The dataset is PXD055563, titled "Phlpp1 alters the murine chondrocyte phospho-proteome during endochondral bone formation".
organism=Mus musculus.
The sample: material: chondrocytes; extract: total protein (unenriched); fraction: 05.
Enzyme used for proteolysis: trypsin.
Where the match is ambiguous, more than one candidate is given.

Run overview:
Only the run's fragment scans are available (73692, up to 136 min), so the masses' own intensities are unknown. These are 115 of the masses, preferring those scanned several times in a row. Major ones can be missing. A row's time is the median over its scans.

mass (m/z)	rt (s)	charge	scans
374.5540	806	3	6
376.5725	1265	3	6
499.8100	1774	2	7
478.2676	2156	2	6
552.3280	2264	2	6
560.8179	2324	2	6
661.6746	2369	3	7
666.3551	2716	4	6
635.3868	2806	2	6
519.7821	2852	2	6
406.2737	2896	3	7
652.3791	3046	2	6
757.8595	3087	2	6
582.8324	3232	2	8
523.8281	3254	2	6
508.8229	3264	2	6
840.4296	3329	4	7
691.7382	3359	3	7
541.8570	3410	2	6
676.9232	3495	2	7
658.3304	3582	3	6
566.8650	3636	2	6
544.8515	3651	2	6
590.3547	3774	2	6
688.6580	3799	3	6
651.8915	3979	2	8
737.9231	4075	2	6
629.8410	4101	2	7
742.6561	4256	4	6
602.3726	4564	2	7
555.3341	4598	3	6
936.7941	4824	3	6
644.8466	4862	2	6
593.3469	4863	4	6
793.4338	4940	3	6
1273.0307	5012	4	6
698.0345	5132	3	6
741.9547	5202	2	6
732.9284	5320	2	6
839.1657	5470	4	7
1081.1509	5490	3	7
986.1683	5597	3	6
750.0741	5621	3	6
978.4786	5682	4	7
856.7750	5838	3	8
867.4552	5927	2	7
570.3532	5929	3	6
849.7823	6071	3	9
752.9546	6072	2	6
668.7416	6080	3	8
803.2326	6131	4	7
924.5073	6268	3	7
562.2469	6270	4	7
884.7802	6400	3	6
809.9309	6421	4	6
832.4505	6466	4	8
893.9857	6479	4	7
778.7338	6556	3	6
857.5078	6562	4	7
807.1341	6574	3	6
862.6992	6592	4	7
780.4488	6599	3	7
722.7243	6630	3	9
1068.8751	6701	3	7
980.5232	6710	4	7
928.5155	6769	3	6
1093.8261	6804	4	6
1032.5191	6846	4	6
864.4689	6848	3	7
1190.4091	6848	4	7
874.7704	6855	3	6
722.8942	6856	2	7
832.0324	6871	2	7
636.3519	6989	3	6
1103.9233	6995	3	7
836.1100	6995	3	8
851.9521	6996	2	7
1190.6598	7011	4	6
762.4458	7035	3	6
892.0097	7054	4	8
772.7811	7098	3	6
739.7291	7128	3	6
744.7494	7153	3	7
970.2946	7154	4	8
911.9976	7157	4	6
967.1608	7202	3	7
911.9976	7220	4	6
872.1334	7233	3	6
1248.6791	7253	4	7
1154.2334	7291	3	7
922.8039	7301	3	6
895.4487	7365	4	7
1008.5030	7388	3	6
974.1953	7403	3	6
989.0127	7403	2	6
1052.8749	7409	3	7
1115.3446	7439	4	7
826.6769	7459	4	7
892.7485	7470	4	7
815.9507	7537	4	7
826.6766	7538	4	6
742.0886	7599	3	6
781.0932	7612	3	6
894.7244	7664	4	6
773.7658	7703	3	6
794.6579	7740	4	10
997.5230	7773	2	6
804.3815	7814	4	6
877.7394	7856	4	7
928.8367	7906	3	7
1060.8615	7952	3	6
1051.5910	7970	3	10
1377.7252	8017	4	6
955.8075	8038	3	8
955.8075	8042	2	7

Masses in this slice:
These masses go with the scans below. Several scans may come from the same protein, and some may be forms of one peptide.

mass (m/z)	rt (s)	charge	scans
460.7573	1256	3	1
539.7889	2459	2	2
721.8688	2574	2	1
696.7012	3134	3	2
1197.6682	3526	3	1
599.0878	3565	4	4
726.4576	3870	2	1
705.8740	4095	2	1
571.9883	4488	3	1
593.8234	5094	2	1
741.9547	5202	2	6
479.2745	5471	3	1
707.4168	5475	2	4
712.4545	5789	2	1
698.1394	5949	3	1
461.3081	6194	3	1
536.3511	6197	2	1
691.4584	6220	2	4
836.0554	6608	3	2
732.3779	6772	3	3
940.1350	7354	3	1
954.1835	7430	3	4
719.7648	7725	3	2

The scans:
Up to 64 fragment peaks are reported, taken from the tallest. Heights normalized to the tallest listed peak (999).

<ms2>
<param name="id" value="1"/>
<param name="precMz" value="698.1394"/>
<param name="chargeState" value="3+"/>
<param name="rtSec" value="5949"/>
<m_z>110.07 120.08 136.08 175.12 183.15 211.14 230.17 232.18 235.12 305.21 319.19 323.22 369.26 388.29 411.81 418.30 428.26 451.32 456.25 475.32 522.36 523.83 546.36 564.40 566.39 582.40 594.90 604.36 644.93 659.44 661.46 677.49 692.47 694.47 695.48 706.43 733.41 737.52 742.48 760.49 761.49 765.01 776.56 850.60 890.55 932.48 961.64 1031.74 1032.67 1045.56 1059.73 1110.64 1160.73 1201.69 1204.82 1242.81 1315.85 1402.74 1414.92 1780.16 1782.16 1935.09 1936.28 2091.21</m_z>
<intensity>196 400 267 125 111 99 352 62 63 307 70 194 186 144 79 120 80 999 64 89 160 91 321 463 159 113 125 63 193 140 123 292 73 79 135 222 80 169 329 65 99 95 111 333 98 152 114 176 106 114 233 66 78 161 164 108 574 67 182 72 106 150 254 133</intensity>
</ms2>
Explained peaks: {"451.32": "y1", "564.40": "y2", "850.60": "b2", "305.21": "whole tag", "677.49": "y3", "369.26": "b1²⁺", "737.52": "b1", "522.36": "b4-NH3²⁺", "566.39": "b5²⁺", "594.90": "b6²⁺", "961.64": "y6", "776.56": "y4", "1242.81": "y9", "1032.67": "y7", "765.01": "b9²⁺", "692.47": "precursor-NH3³⁺"}
Rank 1: (+304.21)-K(+304.21)LPLAGQVLLK(+304.21)
Confidence: firm, 99%
Protein: Insulin-like growth factor 2 mRNA-binding protein 2 (Igf2bp2, Q5SF07)

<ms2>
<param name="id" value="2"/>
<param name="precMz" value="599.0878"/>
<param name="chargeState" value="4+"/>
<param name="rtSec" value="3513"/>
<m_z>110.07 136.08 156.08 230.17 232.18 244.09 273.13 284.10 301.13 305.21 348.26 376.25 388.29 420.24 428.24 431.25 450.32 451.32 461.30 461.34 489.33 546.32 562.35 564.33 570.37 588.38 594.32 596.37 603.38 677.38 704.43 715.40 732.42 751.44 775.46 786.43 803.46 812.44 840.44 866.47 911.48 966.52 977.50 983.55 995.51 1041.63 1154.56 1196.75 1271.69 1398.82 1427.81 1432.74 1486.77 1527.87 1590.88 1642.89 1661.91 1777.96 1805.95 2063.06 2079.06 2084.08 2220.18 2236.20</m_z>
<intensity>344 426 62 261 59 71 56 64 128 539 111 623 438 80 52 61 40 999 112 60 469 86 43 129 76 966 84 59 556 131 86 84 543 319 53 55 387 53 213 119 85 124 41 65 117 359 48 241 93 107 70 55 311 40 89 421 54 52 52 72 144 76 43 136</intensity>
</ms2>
Explained peaks: {"451.32": "y1", "588.38": "y2", "376.25": "b1", "603.38": "b3", "732.42": "b4", "305.21": "whole tag", "489.33": "b2", "136.08": "Imm-Y", "1642.89": "b9", "803.46": "b5", "110.07": "Imm-H", "751.44": "y3", "840.44": "int(YK(+304.21)ED)", "677.38": "int(K(+304.21)ED)", "301.13": "int(YH)", "966.52": "b6", "866.47": "y4", "995.51": "y5", "348.26": "a1", "1398.82": "b7", "1590.88": "y7", "704.43": "a4", "715.40": "b4-NH3", "570.37": "y2-H2O", "244.09": "int(NE)", "1427.81": "y6", "461.34": "a2", "596.37": "int(YK(+304.21))", "273.13": "int(YH-CO)", "786.43": "b5-NH3", "1661.91": "y8", "775.46": "a5", "1777.96": "a10", "1805.95": "b10", "562.35": "int(K(+304.21)E)", "977.50": "y5-H2O", "1527.87": "b8"}
Rank 1: (+304.21)-AINEAYK(+304.21)EDYHK(+304.21)
Confidence: firm, 99%
Protein: Annexin A6 (Anxa6, P14824)

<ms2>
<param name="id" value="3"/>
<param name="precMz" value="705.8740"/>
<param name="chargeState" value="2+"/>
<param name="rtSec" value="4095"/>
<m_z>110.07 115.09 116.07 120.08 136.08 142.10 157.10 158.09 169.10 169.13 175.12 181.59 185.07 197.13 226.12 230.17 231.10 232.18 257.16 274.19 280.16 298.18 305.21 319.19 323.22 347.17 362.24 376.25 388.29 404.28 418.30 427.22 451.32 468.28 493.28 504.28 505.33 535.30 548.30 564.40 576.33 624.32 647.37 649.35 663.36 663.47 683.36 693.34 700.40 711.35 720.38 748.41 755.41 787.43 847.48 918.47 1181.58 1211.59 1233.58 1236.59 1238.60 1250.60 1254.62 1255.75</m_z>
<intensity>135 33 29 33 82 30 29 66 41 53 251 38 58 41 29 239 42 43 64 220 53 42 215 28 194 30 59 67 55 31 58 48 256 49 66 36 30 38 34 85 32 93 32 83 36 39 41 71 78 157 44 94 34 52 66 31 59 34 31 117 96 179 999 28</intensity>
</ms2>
Explained peaks: {"175.12": "y1", "274.19": "y2", "305.21": "whole tag", "711.35": "b4", "624.32": "b3", "700.40": "y6", "693.34": "b4-H2O", "493.28": "b2", "158.09": "y1-NH3", "257.16": "y2-NH3", "362.24": "b1", "280.16": "int(PVT-H2O)", "787.43": "y7", "427.22": "int(PVTE)", "298.18": "int(PVT)", "504.28": "y4", "918.47": "y8"}
Rank 1: (+304.21)-GMMSPVTEVR
Confidence: firm, 99%
Protein: Proteasome adapter and scaffold protein ECM29 (Ecpas, Q6PDI5)

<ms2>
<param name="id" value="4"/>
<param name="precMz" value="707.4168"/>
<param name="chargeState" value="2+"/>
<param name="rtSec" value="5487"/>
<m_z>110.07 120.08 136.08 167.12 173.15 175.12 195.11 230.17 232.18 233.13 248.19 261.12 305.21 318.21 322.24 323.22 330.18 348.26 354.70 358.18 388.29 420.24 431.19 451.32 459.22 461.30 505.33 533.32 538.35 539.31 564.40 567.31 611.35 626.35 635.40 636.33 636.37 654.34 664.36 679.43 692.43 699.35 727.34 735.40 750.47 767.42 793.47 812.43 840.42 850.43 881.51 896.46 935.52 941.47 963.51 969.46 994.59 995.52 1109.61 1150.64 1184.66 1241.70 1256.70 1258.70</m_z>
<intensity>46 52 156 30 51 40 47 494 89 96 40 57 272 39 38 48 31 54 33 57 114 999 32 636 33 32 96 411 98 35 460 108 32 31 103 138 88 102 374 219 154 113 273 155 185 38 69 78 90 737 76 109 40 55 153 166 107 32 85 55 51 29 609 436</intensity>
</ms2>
Explained peaks: {"420.24": "b1", "850.43": "b5", "451.32": "y1", "564.40": "y2", "533.32": "b2", "664.36": "b3", "305.21": "whole tag", "679.43": "y3", "750.47": "y4", "735.40": "b4", "963.51": "b6", "994.59": "y6", "505.33": "a2", "636.37": "a3", "881.51": "y5", "935.52": "a6", "431.19": "int(LMAD)"}
Rank 1: (+304.21)-DLMADLK(+304.21)
Confidence: firm, 99%
Protein: Annexin A6 (Anxa6, P14824)

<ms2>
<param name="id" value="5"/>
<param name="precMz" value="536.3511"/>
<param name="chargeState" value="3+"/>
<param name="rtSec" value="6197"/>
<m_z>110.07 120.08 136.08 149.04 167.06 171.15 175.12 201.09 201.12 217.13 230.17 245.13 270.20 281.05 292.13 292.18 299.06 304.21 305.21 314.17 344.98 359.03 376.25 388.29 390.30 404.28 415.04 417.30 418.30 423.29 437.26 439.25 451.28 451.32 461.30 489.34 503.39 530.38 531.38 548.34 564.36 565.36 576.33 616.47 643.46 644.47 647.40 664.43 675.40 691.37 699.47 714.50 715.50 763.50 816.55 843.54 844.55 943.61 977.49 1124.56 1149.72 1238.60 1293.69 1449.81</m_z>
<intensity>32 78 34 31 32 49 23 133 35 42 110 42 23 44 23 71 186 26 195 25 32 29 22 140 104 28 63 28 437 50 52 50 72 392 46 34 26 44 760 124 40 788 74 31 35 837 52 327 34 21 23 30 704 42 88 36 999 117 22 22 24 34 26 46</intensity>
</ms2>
Explained peaks: {"844.55": "b5", "644.47": "b3", "565.36": "y2", "531.38": "b2", "715.50": "b4", "418.30": "b1", "451.32": "y1", "664.43": "y3", "305.21": "whole tag", "201.09": "int(AE)", "548.34": "y2-NH3", "943.61": "b6", "390.30": "a1", "816.55": "a5", "647.40": "y3-NH3", "763.50": "y4", "616.47": "a3", "503.39": "a2", "314.17": "int(IAE)"}
Rank 1: (+304.21)-IIIAEVVNK(+304.21)
Confidence: firm, 99%
Protein: Unconventional myosin-Ib (Myo1b, P46735)

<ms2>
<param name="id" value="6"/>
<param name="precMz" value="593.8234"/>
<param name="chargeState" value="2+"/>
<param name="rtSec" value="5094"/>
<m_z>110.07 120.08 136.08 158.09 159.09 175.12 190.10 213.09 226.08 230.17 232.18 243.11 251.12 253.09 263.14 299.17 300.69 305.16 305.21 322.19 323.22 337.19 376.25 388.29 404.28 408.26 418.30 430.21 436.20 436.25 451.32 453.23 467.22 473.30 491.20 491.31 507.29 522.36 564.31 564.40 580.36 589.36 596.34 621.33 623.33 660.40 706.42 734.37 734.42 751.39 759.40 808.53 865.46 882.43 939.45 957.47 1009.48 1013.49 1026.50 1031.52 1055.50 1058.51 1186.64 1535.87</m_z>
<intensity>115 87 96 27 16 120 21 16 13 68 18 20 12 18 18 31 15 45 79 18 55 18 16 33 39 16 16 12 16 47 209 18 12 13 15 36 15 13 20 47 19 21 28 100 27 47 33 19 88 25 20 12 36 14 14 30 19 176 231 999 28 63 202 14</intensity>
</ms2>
Explained peaks: {"1186.64": "precursor", "175.12": "y1", "621.33": "b3", "734.42": "b4", "120.08": "Imm-F", "305.21": "whole tag", "436.25": "b1", "305.16": "y2-NH3", "865.46": "b5", "706.42": "a4", "158.09": "y1-NH3", "623.33": "y5", "751.39": "y6", "564.31": "b2", "734.37": "y6-NH3", "453.23": "y3", "322.19": "y2", "436.20": "y3-NH3", "408.26": "a1"}
Rank 1: (+304.21)-MQGLMFR
Confidence: firm, 99%
Protein: Protein FAM136A (Fam136a, Q9CR98)

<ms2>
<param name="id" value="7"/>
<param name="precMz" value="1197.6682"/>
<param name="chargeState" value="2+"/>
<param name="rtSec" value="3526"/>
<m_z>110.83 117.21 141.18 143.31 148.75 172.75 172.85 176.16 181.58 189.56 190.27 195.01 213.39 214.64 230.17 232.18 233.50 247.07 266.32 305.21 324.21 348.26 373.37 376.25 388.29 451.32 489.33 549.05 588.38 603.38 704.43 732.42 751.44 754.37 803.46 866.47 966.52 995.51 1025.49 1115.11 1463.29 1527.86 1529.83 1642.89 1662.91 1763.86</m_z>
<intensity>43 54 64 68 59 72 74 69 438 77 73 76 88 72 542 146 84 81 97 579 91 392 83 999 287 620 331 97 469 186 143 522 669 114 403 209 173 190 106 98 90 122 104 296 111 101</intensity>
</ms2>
Explained peaks: {"376.25": "b1", "751.44": "y3", "451.32": "y1", "305.21": "whole tag", "732.42": "b4", "588.38": "y2", "803.46": "b5", "348.26": "a1", "489.33": "b2", "1642.89": "b9", "866.47": "y4", "995.51": "y5", "603.38": "b3", "966.52": "b6", "704.43": "a4", "1527.86": "b8"}
Rank 1: (+304.21)-AINEAYK(+304.21)EDYHK(+304.21) via the M+1 peak
Confidence: firm, 99%
Protein: Annexin A6 (Anxa6, P14824)

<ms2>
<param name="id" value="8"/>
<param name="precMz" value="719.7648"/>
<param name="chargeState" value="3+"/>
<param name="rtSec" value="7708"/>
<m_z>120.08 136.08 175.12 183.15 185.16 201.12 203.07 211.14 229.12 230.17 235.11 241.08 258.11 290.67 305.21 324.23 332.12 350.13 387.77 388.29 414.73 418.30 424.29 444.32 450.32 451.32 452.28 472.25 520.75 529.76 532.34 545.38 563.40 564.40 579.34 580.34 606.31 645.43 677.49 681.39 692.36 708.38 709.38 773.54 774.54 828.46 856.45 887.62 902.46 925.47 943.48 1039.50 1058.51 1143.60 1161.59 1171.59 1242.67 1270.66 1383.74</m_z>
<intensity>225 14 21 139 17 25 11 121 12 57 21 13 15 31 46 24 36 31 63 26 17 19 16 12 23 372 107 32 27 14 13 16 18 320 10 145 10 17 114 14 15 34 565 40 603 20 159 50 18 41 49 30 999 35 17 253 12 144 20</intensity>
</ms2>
Explained peaks: {"1058.51": "b6", "774.54": "y4", "709.38": "b3", "451.32": "y1", "564.40": "y2", "1171.59": "b7", "120.08": "Imm-F", "856.45": "b4", "580.34": "b2", "1270.66": "b8", "183.15": "int(IP-CO)", "211.14": "int(IP)", "677.49": "y3", "452.28": "b1", "387.77": "y4²⁺", "887.62": "y5", "943.48": "b5", "305.21": "whole tag", "925.47": "b5-H2O", "332.12": "int(FSD-H2O)", "1143.60": "a7", "350.13": "int(FSD)", "201.12": "int(DI-CO)", "324.23": "int(IPL)", "235.11": "int(FS)", "1383.74": "b9", "828.46": "a4", "424.29": "a1", "692.36": "b3-NH3", "258.11": "int(QE)", "681.39": "a3", "229.12": "int(DI)", "444.32": "y5²⁺", "1242.67": "a8", "203.07": "int(SD)"}
Rank 1: (+304.21)-FQEFSDIVIPLIK(+304.21)
Confidence: firm, 99%
Protein: Proteasome adapter and scaffold protein ECM29 (Ecpas, Q6PDI5)

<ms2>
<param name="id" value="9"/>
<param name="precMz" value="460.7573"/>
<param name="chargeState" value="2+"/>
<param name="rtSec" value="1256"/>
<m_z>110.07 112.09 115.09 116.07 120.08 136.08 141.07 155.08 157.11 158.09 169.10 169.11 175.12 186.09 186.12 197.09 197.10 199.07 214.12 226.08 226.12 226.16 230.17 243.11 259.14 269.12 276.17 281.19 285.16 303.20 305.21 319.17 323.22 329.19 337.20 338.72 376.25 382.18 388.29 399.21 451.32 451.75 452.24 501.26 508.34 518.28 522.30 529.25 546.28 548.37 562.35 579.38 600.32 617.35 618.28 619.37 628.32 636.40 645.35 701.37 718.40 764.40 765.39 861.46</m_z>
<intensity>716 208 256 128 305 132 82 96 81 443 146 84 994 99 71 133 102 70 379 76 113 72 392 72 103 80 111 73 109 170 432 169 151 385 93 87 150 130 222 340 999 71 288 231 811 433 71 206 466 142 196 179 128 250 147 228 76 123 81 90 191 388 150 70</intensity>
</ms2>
Explained peaks: {"175.12": "y1", "546.28": "b5", "158.09": "y1-NH3", "518.28": "a5", "764.40": "y7", "399.21": "b4", "120.08": "Imm-F", "452.24": "precursor-NH3²⁺", "617.35": "a6", "112.09": "Imm-R-NH3", "529.25": "b5-NH3", "382.18": "b4-NH3", "276.17": "y2", "259.14": "y2-NH3", "197.10": "b2-NH3", "157.11": "y1-H2O", "645.35": "b6", "628.32": "b6-NH3", "243.11": "int(GAN)", "451.75": "precursor-H2O²⁺", "522.30": "y4"}
Rank 1: RGANFVTR
Confidence: firm, 99%
Protein: GDP-mannose 4,6 dehydratase (Gmds, Q8K0C9)

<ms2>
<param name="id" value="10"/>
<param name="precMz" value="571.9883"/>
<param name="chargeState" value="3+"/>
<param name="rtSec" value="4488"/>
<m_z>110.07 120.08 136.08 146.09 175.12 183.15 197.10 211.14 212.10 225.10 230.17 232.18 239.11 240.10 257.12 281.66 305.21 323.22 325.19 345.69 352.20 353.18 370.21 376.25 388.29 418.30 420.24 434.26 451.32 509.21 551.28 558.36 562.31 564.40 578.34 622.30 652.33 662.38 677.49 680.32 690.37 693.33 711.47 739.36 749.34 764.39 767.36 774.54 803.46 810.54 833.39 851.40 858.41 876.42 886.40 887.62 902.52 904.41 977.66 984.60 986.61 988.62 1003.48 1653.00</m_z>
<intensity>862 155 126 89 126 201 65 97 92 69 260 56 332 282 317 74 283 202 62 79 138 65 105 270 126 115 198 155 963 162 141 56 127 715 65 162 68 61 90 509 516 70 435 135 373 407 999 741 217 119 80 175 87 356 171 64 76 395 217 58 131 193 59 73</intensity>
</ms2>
Explained peaks: {"767.36": "b4", "451.32": "y1", "110.07": "Imm-H", "564.40": "y2", "680.32": "b3", "711.47": "y3", "904.41": "b5", "749.34": "b4-H2O", "876.42": "a5", "305.21": "whole tag", "420.24": "b1", "886.40": "b5-H2O", "120.08": "Imm-F", "551.28": "b2", "739.36": "a4", "810.54": "y4", "225.10": "int(SH)", "652.33": "a3", "197.10": "int(SH-CO)", "1003.48": "b6"}
Rank 1: (+304.21)-DMESHVFLK(+304.21)
Confidence: firm, 99%
Protein: Mediator of RNA polymerase II transcription subunit 15 (Med15, Q924H2)

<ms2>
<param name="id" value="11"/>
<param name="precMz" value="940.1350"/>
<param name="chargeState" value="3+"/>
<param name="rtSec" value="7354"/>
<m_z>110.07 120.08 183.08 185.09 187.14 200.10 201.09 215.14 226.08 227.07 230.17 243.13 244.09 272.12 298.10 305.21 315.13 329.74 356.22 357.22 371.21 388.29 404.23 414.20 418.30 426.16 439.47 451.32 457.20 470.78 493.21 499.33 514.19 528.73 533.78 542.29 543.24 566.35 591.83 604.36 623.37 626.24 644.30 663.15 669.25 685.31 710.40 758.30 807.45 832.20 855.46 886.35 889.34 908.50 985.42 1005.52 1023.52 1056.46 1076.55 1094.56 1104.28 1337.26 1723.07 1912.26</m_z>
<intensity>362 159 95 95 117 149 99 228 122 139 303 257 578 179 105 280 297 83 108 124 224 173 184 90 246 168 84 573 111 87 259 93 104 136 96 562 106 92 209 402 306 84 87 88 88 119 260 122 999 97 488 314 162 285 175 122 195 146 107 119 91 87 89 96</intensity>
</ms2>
Explained peaks: {"807.45": "y5", "244.09": "b2", "451.32": "y1", "886.35": "b8", "623.37": "y3", "315.13": "b3", "908.50": "y6", "305.21": "whole tag", "710.40": "y4", "243.13": "int(EI)", "215.14": "int(EI-CO)", "1023.52": "y7", "404.23": "y5²⁺", "272.12": "int(AAE)", "985.42": "b9", "426.16": "b4-NH3", "200.10": "int(QA)", "1056.46": "b10", "227.07": "b2-NH3", "1005.52": "y7-H2O", "226.08": "b2-H2O", "758.30": "b7", "1094.56": "y8", "457.20": "int(QAQE)", "356.22": "int(EIL)", "1076.55": "y8-H2O", "298.10": "b3-NH3", "201.09": "int(AE)", "183.08": "int(AE-H2O)", "185.09": "int(PS)", "566.35": "y2", "414.20": "int(DAQV)", "669.25": "b6-H2O"}
Rank 1: DQAQEDAQVAAEILEIADTPSGDK(+304.21)
Confidence: firm, 99%
Protein: Annexin A6 (Anxa6, P14824)

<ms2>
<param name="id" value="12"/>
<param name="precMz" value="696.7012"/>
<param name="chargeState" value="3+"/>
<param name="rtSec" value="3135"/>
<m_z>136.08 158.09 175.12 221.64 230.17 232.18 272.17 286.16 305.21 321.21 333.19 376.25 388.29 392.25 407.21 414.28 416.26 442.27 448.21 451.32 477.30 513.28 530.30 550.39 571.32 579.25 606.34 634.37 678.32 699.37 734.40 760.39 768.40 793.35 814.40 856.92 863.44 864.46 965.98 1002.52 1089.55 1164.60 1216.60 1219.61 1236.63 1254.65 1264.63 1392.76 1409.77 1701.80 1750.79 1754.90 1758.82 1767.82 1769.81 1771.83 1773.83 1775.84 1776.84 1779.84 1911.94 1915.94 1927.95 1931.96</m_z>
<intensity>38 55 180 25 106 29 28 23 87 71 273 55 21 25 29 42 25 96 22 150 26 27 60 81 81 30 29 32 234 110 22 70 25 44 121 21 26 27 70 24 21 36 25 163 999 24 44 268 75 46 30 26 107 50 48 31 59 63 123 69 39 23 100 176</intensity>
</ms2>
Explained peaks: {"333.19": "y3", "1392.76": "b7-H2O", "678.32": "y6", "175.12": "y1", "305.21": "whole tag", "158.09": "y1-NH3", "376.25": "b1", "793.35": "y7", "579.25": "y5", "606.34": "b3", "477.30": "b2", "863.44": "b5", "734.40": "b4", "448.21": "y4", "856.92": "y12²⁺"}
Rank 1: (+304.21)-ATEQEK(+304.21)DVMDSAR
Confidence: firm, 99%
Protein: Proteasome adapter and scaffold protein ECM29 (Ecpas, Q6PDI5)
Another precursor seems to contribute: (+304.21)-SLETENAGLR [z=2] - y4 416.26, y5 530.30, b3 634.37, y7 760.39, b5 864.46, y9 1002.52

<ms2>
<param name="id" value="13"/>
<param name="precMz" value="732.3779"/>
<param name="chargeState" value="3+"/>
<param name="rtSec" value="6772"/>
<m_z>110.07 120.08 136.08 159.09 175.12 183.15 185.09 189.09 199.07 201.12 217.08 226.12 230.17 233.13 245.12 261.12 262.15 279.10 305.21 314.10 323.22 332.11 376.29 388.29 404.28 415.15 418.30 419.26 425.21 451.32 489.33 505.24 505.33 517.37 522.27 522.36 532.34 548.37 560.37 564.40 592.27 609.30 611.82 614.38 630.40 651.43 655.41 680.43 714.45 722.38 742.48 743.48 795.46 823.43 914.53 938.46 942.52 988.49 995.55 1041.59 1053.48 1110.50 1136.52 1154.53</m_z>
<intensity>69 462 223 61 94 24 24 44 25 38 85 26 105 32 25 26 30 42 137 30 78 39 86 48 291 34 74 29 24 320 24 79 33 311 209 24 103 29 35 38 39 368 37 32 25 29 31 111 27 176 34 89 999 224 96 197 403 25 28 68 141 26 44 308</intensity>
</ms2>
Explained peaks: {"795.46": "b4", "120.08": "Imm-F", "942.52": "b5", "609.30": "y5", "517.37": "b2", "1154.53": "y10", "404.28": "b1", "823.43": "y7", "136.08": "Imm-Y", "522.27": "y4", "938.46": "y8", "722.38": "y6", "1053.48": "y9", "305.21": "whole tag", "680.43": "b3", "914.53": "a5", "175.12": "y1", "376.29": "a1", "217.08": "int(TD)", "505.24": "y4-NH3", "1041.59": "b6", "189.09": "int(TD-CO)", "1136.52": "y10-H2O", "279.10": "int(YD)", "332.11": "int(TDD)", "592.27": "y5-NH3", "201.12": "int(VT)", "233.13": "int(PY-CO)", "314.10": "int(TDD-H2O)", "262.15": "y2", "261.12": "int(PY)", "199.07": "int(TD-H2O)", "245.12": "y2-NH3", "425.21": "y3", "185.09": "int(SP)"}
Rank 1: (+304.21)-VLYDFVTDDTISPYSR
Confidence: firm, 99%
Protein: Sphingolipid delta(4)-desaturase DES1 (Degs1, O09005)

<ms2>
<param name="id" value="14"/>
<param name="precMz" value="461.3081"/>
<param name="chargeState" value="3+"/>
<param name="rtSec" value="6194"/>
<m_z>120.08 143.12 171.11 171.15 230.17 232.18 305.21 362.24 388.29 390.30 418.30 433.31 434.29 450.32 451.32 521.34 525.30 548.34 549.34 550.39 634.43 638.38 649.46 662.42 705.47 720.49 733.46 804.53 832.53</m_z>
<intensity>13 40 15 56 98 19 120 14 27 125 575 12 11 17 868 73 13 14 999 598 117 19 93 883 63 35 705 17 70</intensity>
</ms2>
Explained peaks: {"549.34": "b2", "662.42": "b3", "451.32": "y1", "733.46": "b4", "550.39": "y2", "418.30": "b1", "390.30": "a1", "305.21": "whole tag", "634.43": "a3", "649.46": "y3", "521.34": "a2", "832.53": "b5", "705.47": "a4", "143.12": "int(AV-CO)", "720.49": "y4", "804.53": "a5", "171.11": "int(AV)", "433.31": "y1-H2O", "434.29": "y1-NH3"}
Rank 1: (+304.21)-LMLAVVK(+304.21)
Confidence: firm, 99%
Protein: Annexin A6 (Anxa6, P14824)

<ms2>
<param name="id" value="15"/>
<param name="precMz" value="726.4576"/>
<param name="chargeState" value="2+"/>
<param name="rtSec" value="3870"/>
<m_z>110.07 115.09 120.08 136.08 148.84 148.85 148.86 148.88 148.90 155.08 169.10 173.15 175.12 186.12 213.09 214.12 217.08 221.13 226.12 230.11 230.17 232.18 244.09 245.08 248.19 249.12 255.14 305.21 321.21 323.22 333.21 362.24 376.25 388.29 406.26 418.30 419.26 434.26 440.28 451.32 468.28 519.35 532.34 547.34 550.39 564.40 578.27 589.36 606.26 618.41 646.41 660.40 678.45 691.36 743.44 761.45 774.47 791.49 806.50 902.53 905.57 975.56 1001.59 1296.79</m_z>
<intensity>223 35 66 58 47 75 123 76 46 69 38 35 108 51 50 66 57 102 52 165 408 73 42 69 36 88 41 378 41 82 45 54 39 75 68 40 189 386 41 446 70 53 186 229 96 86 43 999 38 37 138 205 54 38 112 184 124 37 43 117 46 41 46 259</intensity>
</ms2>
Explained peaks: {"451.32": "y1", "434.26": "b1", "305.21": "whole tag", "547.34": "b2", "646.41": "b3", "774.47": "b4", "902.53": "b5", "550.39": "y2", "406.26": "a1", "678.45": "y3", "519.35": "a2", "905.57": "y5", "1001.59": "b6", "806.50": "y4", "618.41": "a3"}
Rank 1: (+304.21)-EIVQQVK(+304.21)
Confidence: firm, 99%
Protein: Insulin-like growth factor 2 mRNA-binding protein 2 (Igf2bp2, Q5SF07)

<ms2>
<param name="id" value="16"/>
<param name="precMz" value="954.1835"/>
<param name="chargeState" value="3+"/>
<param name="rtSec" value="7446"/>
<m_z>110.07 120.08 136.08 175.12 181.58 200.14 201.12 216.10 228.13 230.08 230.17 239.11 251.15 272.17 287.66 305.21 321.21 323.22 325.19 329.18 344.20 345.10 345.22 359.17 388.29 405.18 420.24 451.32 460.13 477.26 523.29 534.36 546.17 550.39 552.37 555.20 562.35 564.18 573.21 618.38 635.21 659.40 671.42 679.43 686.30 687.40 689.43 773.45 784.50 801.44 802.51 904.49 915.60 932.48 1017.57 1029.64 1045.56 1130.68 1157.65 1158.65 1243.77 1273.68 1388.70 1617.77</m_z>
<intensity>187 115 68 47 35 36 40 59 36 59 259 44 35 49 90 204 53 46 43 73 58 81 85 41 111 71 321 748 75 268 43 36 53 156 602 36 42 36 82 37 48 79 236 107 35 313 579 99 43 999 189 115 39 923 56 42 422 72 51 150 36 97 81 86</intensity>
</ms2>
Explained peaks: {"801.44": "b5", "932.48": "b6", "451.32": "y1", "552.37": "y2", "689.43": "y3", "1045.56": "b7", "420.24": "b1", "687.40": "b4", "477.26": "b2", "671.42": "y3-H2O", "305.21": "whole tag", "802.51": "y4", "110.07": "Imm-H", "1158.65": "b8", "904.49": "a6", "773.45": "a5", "1273.68": "b9", "1617.77": "b13", "345.22": "y3²⁺", "1388.70": "b10", "345.10": "int(DDGG)", "659.40": "a4", "329.18": "int(LTN)", "1130.68": "y7", "216.10": "int(TN)", "230.08": "int(DGG)", "1017.57": "a7", "239.11": "int(HT)", "325.19": "int(PLN)", "784.50": "y4-H2O", "1029.64": "y6", "359.17": "int(LNM)", "915.60": "y5", "228.13": "int(LN)", "1243.77": "y8", "200.14": "int(LN-CO)", "534.36": "y2-H2O", "251.15": "int(IH)"}
Rank 1: (+304.21)-DGPLNMILDDGGDLTNLIHTK(+304.21)
Confidence: firm, 99%
Protein: Adenosylhomocysteinase (Ahcy, P50247)

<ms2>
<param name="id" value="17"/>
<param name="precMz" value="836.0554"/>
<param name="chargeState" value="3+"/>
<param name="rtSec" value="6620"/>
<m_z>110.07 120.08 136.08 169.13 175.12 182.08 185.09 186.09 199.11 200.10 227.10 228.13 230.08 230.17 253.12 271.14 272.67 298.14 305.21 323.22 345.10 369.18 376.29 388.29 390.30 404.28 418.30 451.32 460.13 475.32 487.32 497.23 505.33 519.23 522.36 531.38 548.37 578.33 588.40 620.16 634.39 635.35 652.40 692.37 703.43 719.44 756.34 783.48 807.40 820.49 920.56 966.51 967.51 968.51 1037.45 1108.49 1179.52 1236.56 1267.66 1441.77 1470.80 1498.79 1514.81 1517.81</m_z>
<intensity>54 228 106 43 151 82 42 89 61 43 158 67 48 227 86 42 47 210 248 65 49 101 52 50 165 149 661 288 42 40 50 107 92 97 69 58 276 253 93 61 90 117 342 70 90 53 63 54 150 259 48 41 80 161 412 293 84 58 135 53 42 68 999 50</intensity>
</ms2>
Explained peaks: {"418.30": "b1", "1037.45": "b7", "1108.49": "b8", "578.33": "b2", "305.21": "whole tag", "120.08": "Imm-F", "298.14": "int(PEA)", "390.30": "a1", "807.40": "b5", "635.35": "b3", "497.23": "int(PEAAQ)", "136.08": "Imm-Y", "369.18": "int(PEAA)", "253.12": "y2", "1179.52": "b9", "182.08": "y1", "692.37": "b4", "1236.56": "b10", "345.10": "int(GGDD)", "230.08": "int(GGD)", "200.10": "int(AAG)", "271.14": "int(AAQ)"}
Rank 1: (+304.21)-LC(+57.02)GGDDDAAGQFFPEAAQVAY
Confidence: firm, 99%
Protein: Annexin A6 (Anxa6, P14824)

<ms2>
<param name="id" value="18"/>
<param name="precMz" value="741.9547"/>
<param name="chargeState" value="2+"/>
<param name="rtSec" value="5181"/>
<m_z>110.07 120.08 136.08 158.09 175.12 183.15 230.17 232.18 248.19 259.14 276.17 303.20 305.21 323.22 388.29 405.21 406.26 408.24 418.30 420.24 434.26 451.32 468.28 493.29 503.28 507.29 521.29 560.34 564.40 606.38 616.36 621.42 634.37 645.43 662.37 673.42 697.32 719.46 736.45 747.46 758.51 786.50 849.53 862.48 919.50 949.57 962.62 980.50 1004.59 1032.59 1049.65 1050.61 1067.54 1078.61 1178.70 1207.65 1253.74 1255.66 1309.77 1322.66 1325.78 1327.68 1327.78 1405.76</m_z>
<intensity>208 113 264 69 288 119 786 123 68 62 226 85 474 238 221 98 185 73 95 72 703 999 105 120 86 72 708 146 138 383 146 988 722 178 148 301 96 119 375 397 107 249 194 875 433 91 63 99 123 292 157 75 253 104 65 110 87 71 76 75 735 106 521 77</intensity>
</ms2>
Explained peaks: {"451.32": "y1", "621.42": "y3", "862.48": "b5", "634.37": "b3", "521.29": "b2", "434.26": "b1", "305.21": "whole tag", "919.50": "b6", "747.46": "b4", "606.38": "a3", "736.45": "y4", "1032.59": "b7", "849.53": "y5", "406.26": "a1", "1049.65": "y7", "616.36": "b3-H2O", "564.40": "y2", "1004.59": "a7", "493.29": "a2", "719.46": "a4", "503.28": "b2-H2O", "962.62": "y6"}
Rank 1: (+304.21)-ESLIDGIK(+304.21)
Confidence: fair, 70%
Runners-up: (+304.21)-ESILDGLK(+304.21) (speculative, 30%)
Protein: Adenosylhomocysteinase (Ahcy, P50247) (or a close relative)

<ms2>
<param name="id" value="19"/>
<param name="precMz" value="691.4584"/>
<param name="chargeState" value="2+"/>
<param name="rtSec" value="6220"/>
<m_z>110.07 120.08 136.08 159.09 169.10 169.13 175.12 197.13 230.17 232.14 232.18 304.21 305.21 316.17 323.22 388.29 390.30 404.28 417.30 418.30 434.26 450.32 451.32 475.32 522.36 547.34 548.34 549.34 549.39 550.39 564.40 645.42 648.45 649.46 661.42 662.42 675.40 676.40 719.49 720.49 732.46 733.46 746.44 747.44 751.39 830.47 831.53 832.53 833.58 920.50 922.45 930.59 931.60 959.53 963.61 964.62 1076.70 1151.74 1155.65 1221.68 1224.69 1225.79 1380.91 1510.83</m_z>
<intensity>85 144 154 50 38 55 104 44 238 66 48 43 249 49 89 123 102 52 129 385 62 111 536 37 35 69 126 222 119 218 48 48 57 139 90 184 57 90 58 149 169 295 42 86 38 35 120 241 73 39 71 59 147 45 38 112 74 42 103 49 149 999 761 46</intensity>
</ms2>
Same neutral mass as scan 14, in a different charge state and at about the same time. Recurring here: that scan's b2, b3, b4, b5, y1, y2, y3 and y4.
Explained peaks: {"451.32": "y1", "418.30": "b1", "733.46": "b4", "305.21": "whole tag", "832.53": "b5", "549.34": "b2", "550.39": "y2", "662.42": "b3", "720.49": "y4", "931.60": "b6", "649.46": "y3", "417.30": "y5²⁺", "964.62": "y6", "390.30": "a1", "833.58": "y5", "316.17": "int(MLA)"}
Rank 1: (+304.21)-LMLAVVK(+304.21)
Confidence: firm, 99%
Protein: Annexin A6 (Anxa6, P14824)

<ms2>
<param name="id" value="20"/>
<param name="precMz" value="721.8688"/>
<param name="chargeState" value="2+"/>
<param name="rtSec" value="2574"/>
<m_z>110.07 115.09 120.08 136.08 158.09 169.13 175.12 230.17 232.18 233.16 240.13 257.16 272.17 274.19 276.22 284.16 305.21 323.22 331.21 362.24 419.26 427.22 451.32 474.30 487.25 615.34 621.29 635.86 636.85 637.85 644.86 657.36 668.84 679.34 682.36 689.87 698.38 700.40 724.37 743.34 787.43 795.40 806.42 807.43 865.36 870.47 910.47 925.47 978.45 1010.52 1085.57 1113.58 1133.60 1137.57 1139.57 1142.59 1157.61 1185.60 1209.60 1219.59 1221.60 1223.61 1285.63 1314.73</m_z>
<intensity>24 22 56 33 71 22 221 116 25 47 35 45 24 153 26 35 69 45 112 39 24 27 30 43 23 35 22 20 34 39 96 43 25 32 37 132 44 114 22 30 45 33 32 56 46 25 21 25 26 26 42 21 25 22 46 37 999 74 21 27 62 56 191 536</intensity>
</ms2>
Against scan 3, this peptide measures about 31.99 Da heavier. The peaks in common include that scan's b1, y1, y2, y6 and y7. Shifted by that mass: that scan's b4 to 743.34.
Explained peaks: {"175.12": "y1", "274.19": "y2", "689.87": "precursor-CH4SO²⁺", "700.40": "y6", "158.09": "y1-NH3", "305.21": "whole tag", "257.16": "y2-NH3", "787.43": "y7", "362.24": "b1", "679.34": "b4-CH4SO", "743.34": "b4", "870.47": "y8-CH4SO", "487.25": "y4-NH3"}
Rank 1: (+304.21)-GM(+15.99)M(+15.99)SPVTEVR
Confidence: firm, 99%
Protein: Proteasome adapter and scaffold protein ECM29 (Ecpas, Q6PDI5)

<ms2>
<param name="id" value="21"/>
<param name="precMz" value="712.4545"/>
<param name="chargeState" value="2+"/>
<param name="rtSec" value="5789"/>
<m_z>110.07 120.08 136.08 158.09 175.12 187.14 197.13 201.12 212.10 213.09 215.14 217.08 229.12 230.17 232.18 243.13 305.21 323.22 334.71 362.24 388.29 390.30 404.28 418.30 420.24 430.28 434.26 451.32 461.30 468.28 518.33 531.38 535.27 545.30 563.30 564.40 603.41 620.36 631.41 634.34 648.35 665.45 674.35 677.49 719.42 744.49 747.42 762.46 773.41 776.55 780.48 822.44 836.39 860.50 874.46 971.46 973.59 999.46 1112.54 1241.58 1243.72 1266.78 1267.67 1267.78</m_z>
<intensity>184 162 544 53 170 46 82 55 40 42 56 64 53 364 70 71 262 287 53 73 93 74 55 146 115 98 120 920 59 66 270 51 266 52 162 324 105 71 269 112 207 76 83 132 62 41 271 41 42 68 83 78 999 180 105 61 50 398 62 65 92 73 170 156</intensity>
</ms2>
Explained peaks: {"451.32": "y1", "564.40": "y2", "747.42": "b4", "535.27": "b2", "305.21": "whole tag", "648.35": "b3", "860.50": "b5", "677.49": "y3", "420.24": "b1", "620.36": "a3", "776.55": "y4", "719.42": "a4", "973.59": "b6"}
Rank 1: (+304.21)-DDLVLLK(+304.21)
Confidence: firm, 99%
Protein: Syntaxin-17 (Stx17, Q9D0I4)

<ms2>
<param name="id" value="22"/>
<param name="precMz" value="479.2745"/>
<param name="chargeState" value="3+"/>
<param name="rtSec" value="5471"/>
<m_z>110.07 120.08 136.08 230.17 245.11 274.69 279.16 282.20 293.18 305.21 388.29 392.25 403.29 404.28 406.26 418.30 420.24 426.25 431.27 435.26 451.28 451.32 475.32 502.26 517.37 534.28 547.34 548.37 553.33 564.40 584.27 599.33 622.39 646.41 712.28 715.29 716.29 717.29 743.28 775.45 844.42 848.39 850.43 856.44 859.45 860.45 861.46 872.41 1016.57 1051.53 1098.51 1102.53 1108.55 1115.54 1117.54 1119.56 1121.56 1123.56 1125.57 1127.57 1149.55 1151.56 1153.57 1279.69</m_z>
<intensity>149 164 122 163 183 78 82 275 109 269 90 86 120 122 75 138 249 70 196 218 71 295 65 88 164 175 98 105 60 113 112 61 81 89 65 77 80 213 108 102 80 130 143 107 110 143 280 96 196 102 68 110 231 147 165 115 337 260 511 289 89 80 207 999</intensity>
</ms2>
Explained peaks: no ion series assigned
Rank 1: none found

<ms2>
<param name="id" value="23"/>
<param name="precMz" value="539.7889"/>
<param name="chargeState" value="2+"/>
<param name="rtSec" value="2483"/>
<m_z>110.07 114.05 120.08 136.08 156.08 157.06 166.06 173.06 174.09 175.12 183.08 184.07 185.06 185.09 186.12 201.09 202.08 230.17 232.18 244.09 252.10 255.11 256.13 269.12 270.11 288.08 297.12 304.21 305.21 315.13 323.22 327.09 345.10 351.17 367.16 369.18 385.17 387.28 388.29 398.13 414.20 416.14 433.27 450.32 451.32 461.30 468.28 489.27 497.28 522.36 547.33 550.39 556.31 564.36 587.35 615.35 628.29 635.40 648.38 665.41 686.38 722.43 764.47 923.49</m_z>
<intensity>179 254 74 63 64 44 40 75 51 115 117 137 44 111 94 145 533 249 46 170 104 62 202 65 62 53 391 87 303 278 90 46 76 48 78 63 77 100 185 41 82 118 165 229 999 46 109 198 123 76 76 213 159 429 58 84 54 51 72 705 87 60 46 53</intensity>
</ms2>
Explained peaks: {"451.32": "y1", "305.21": "whole tag", "114.05": "b1", "550.39": "y2", "244.09": "int(AGD)", "185.09": "b2", "345.10": "int(GDGD)", "722.43": "y4", "288.08": "int(DGD)"}
Rank 1: (+42.01)-AAGDGDVK(+304.21)
Confidence: firm, 99%
Protein: Membrane-associated progesterone receptor component 2 (Pgrmc2, Q80UU9)

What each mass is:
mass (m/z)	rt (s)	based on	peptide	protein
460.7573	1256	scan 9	RGANFVTR	Gmds
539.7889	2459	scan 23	(+42.01)-AAGDGDVK(+304.21)	Pgrmc2
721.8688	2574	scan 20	(+304.21)-GM(+15.99)M(+15.99)SPVTEVR	Ecpas
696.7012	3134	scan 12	(+304.21)-ATEQEK(+304.21)DVMDSAR	Ecpas
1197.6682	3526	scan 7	(+304.21)-AINEAYK(+304.21)EDYHK(+304.21) via the M+1 peak	Anxa6
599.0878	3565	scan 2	(+304.21)-AINEAYK(+304.21)EDYHK(+304.21)	Anxa6
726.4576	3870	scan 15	(+304.21)-EIVQQVK(+304.21)	Igf2bp2
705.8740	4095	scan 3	(+304.21)-GMMSPVTEVR	Ecpas
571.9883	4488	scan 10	(+304.21)-DMESHVFLK(+304.21)	Med15
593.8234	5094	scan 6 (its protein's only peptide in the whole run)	(+304.21)-MQGLMFR	Fam136a (rests on one peptide)
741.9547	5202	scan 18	(+304.21)-ESLIDGIK(+304.21) (I or L uncertain)	Ahcy (or a close relative)
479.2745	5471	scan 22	unassigned	-
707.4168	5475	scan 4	(+304.21)-DLMADLK(+304.21)	Anxa6
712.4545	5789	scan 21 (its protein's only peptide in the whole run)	(+304.21)-DDLVLLK(+304.21)	Stx17 (rests on one peptide)
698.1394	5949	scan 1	(+304.21)-K(+304.21)LPLAGQVLLK(+304.21)	Igf2bp2
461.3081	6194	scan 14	(+304.21)-LMLAVVK(+304.21)	Anxa6
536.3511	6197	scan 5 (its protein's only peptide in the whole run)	(+304.21)-IIIAEVVNK(+304.21)	Myo1b (rests on one peptide)
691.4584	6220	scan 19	(+304.21)-LMLAVVK(+304.21)	Anxa6
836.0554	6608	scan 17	(+304.21)-LC(+57.02)GGDDDAAGQFFPEAAQVAY	Anxa6
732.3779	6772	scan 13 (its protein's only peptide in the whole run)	(+304.21)-VLYDFVTDDTISPYSR	Degs1 (rests on one peptide)
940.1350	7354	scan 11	DQAQEDAQVAAEILEIADTPSGDK(+304.21)	Anxa6
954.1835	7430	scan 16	(+304.21)-DGPLNMILDDGGDLTNLIHTK(+304.21)	Ahcy
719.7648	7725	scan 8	(+304.21)-FQEFSDIVIPLIK(+304.21)	Ecpas

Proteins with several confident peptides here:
- Scans 1 and 15: 2 peptides of Insulin-like growth factor 2 mRNA-binding protein 2 (Igf2bp2, Q5SF07). These scans cover residues 27-37 and 570-576 of its 592 residues.
- Scans 2, 4, 7, 11, 14, 17 and 19: 5 peptides of Annexin A6 (Anxa6, P14824). These scans cover residues 241-247, 320-340, 412-418, 472-483 and 517-540 of its 673 residues.
- Scans 3, 8, 12 and 20: 3 peptides of Proteasome adapter and scaffold protein ECM29 (Ecpas, Q6PDI5). These scans cover residues 1257-1266, 1314-1326 and 1646-1658 of its 1840 residues.
- Scans 16 and 18: 2 peptides of Adenosylhomocysteinase (Ahcy, P50247). These scans cover residues 122-142 and 197-204 of its 432 residues. 1 of the peptides could also come from a close relative.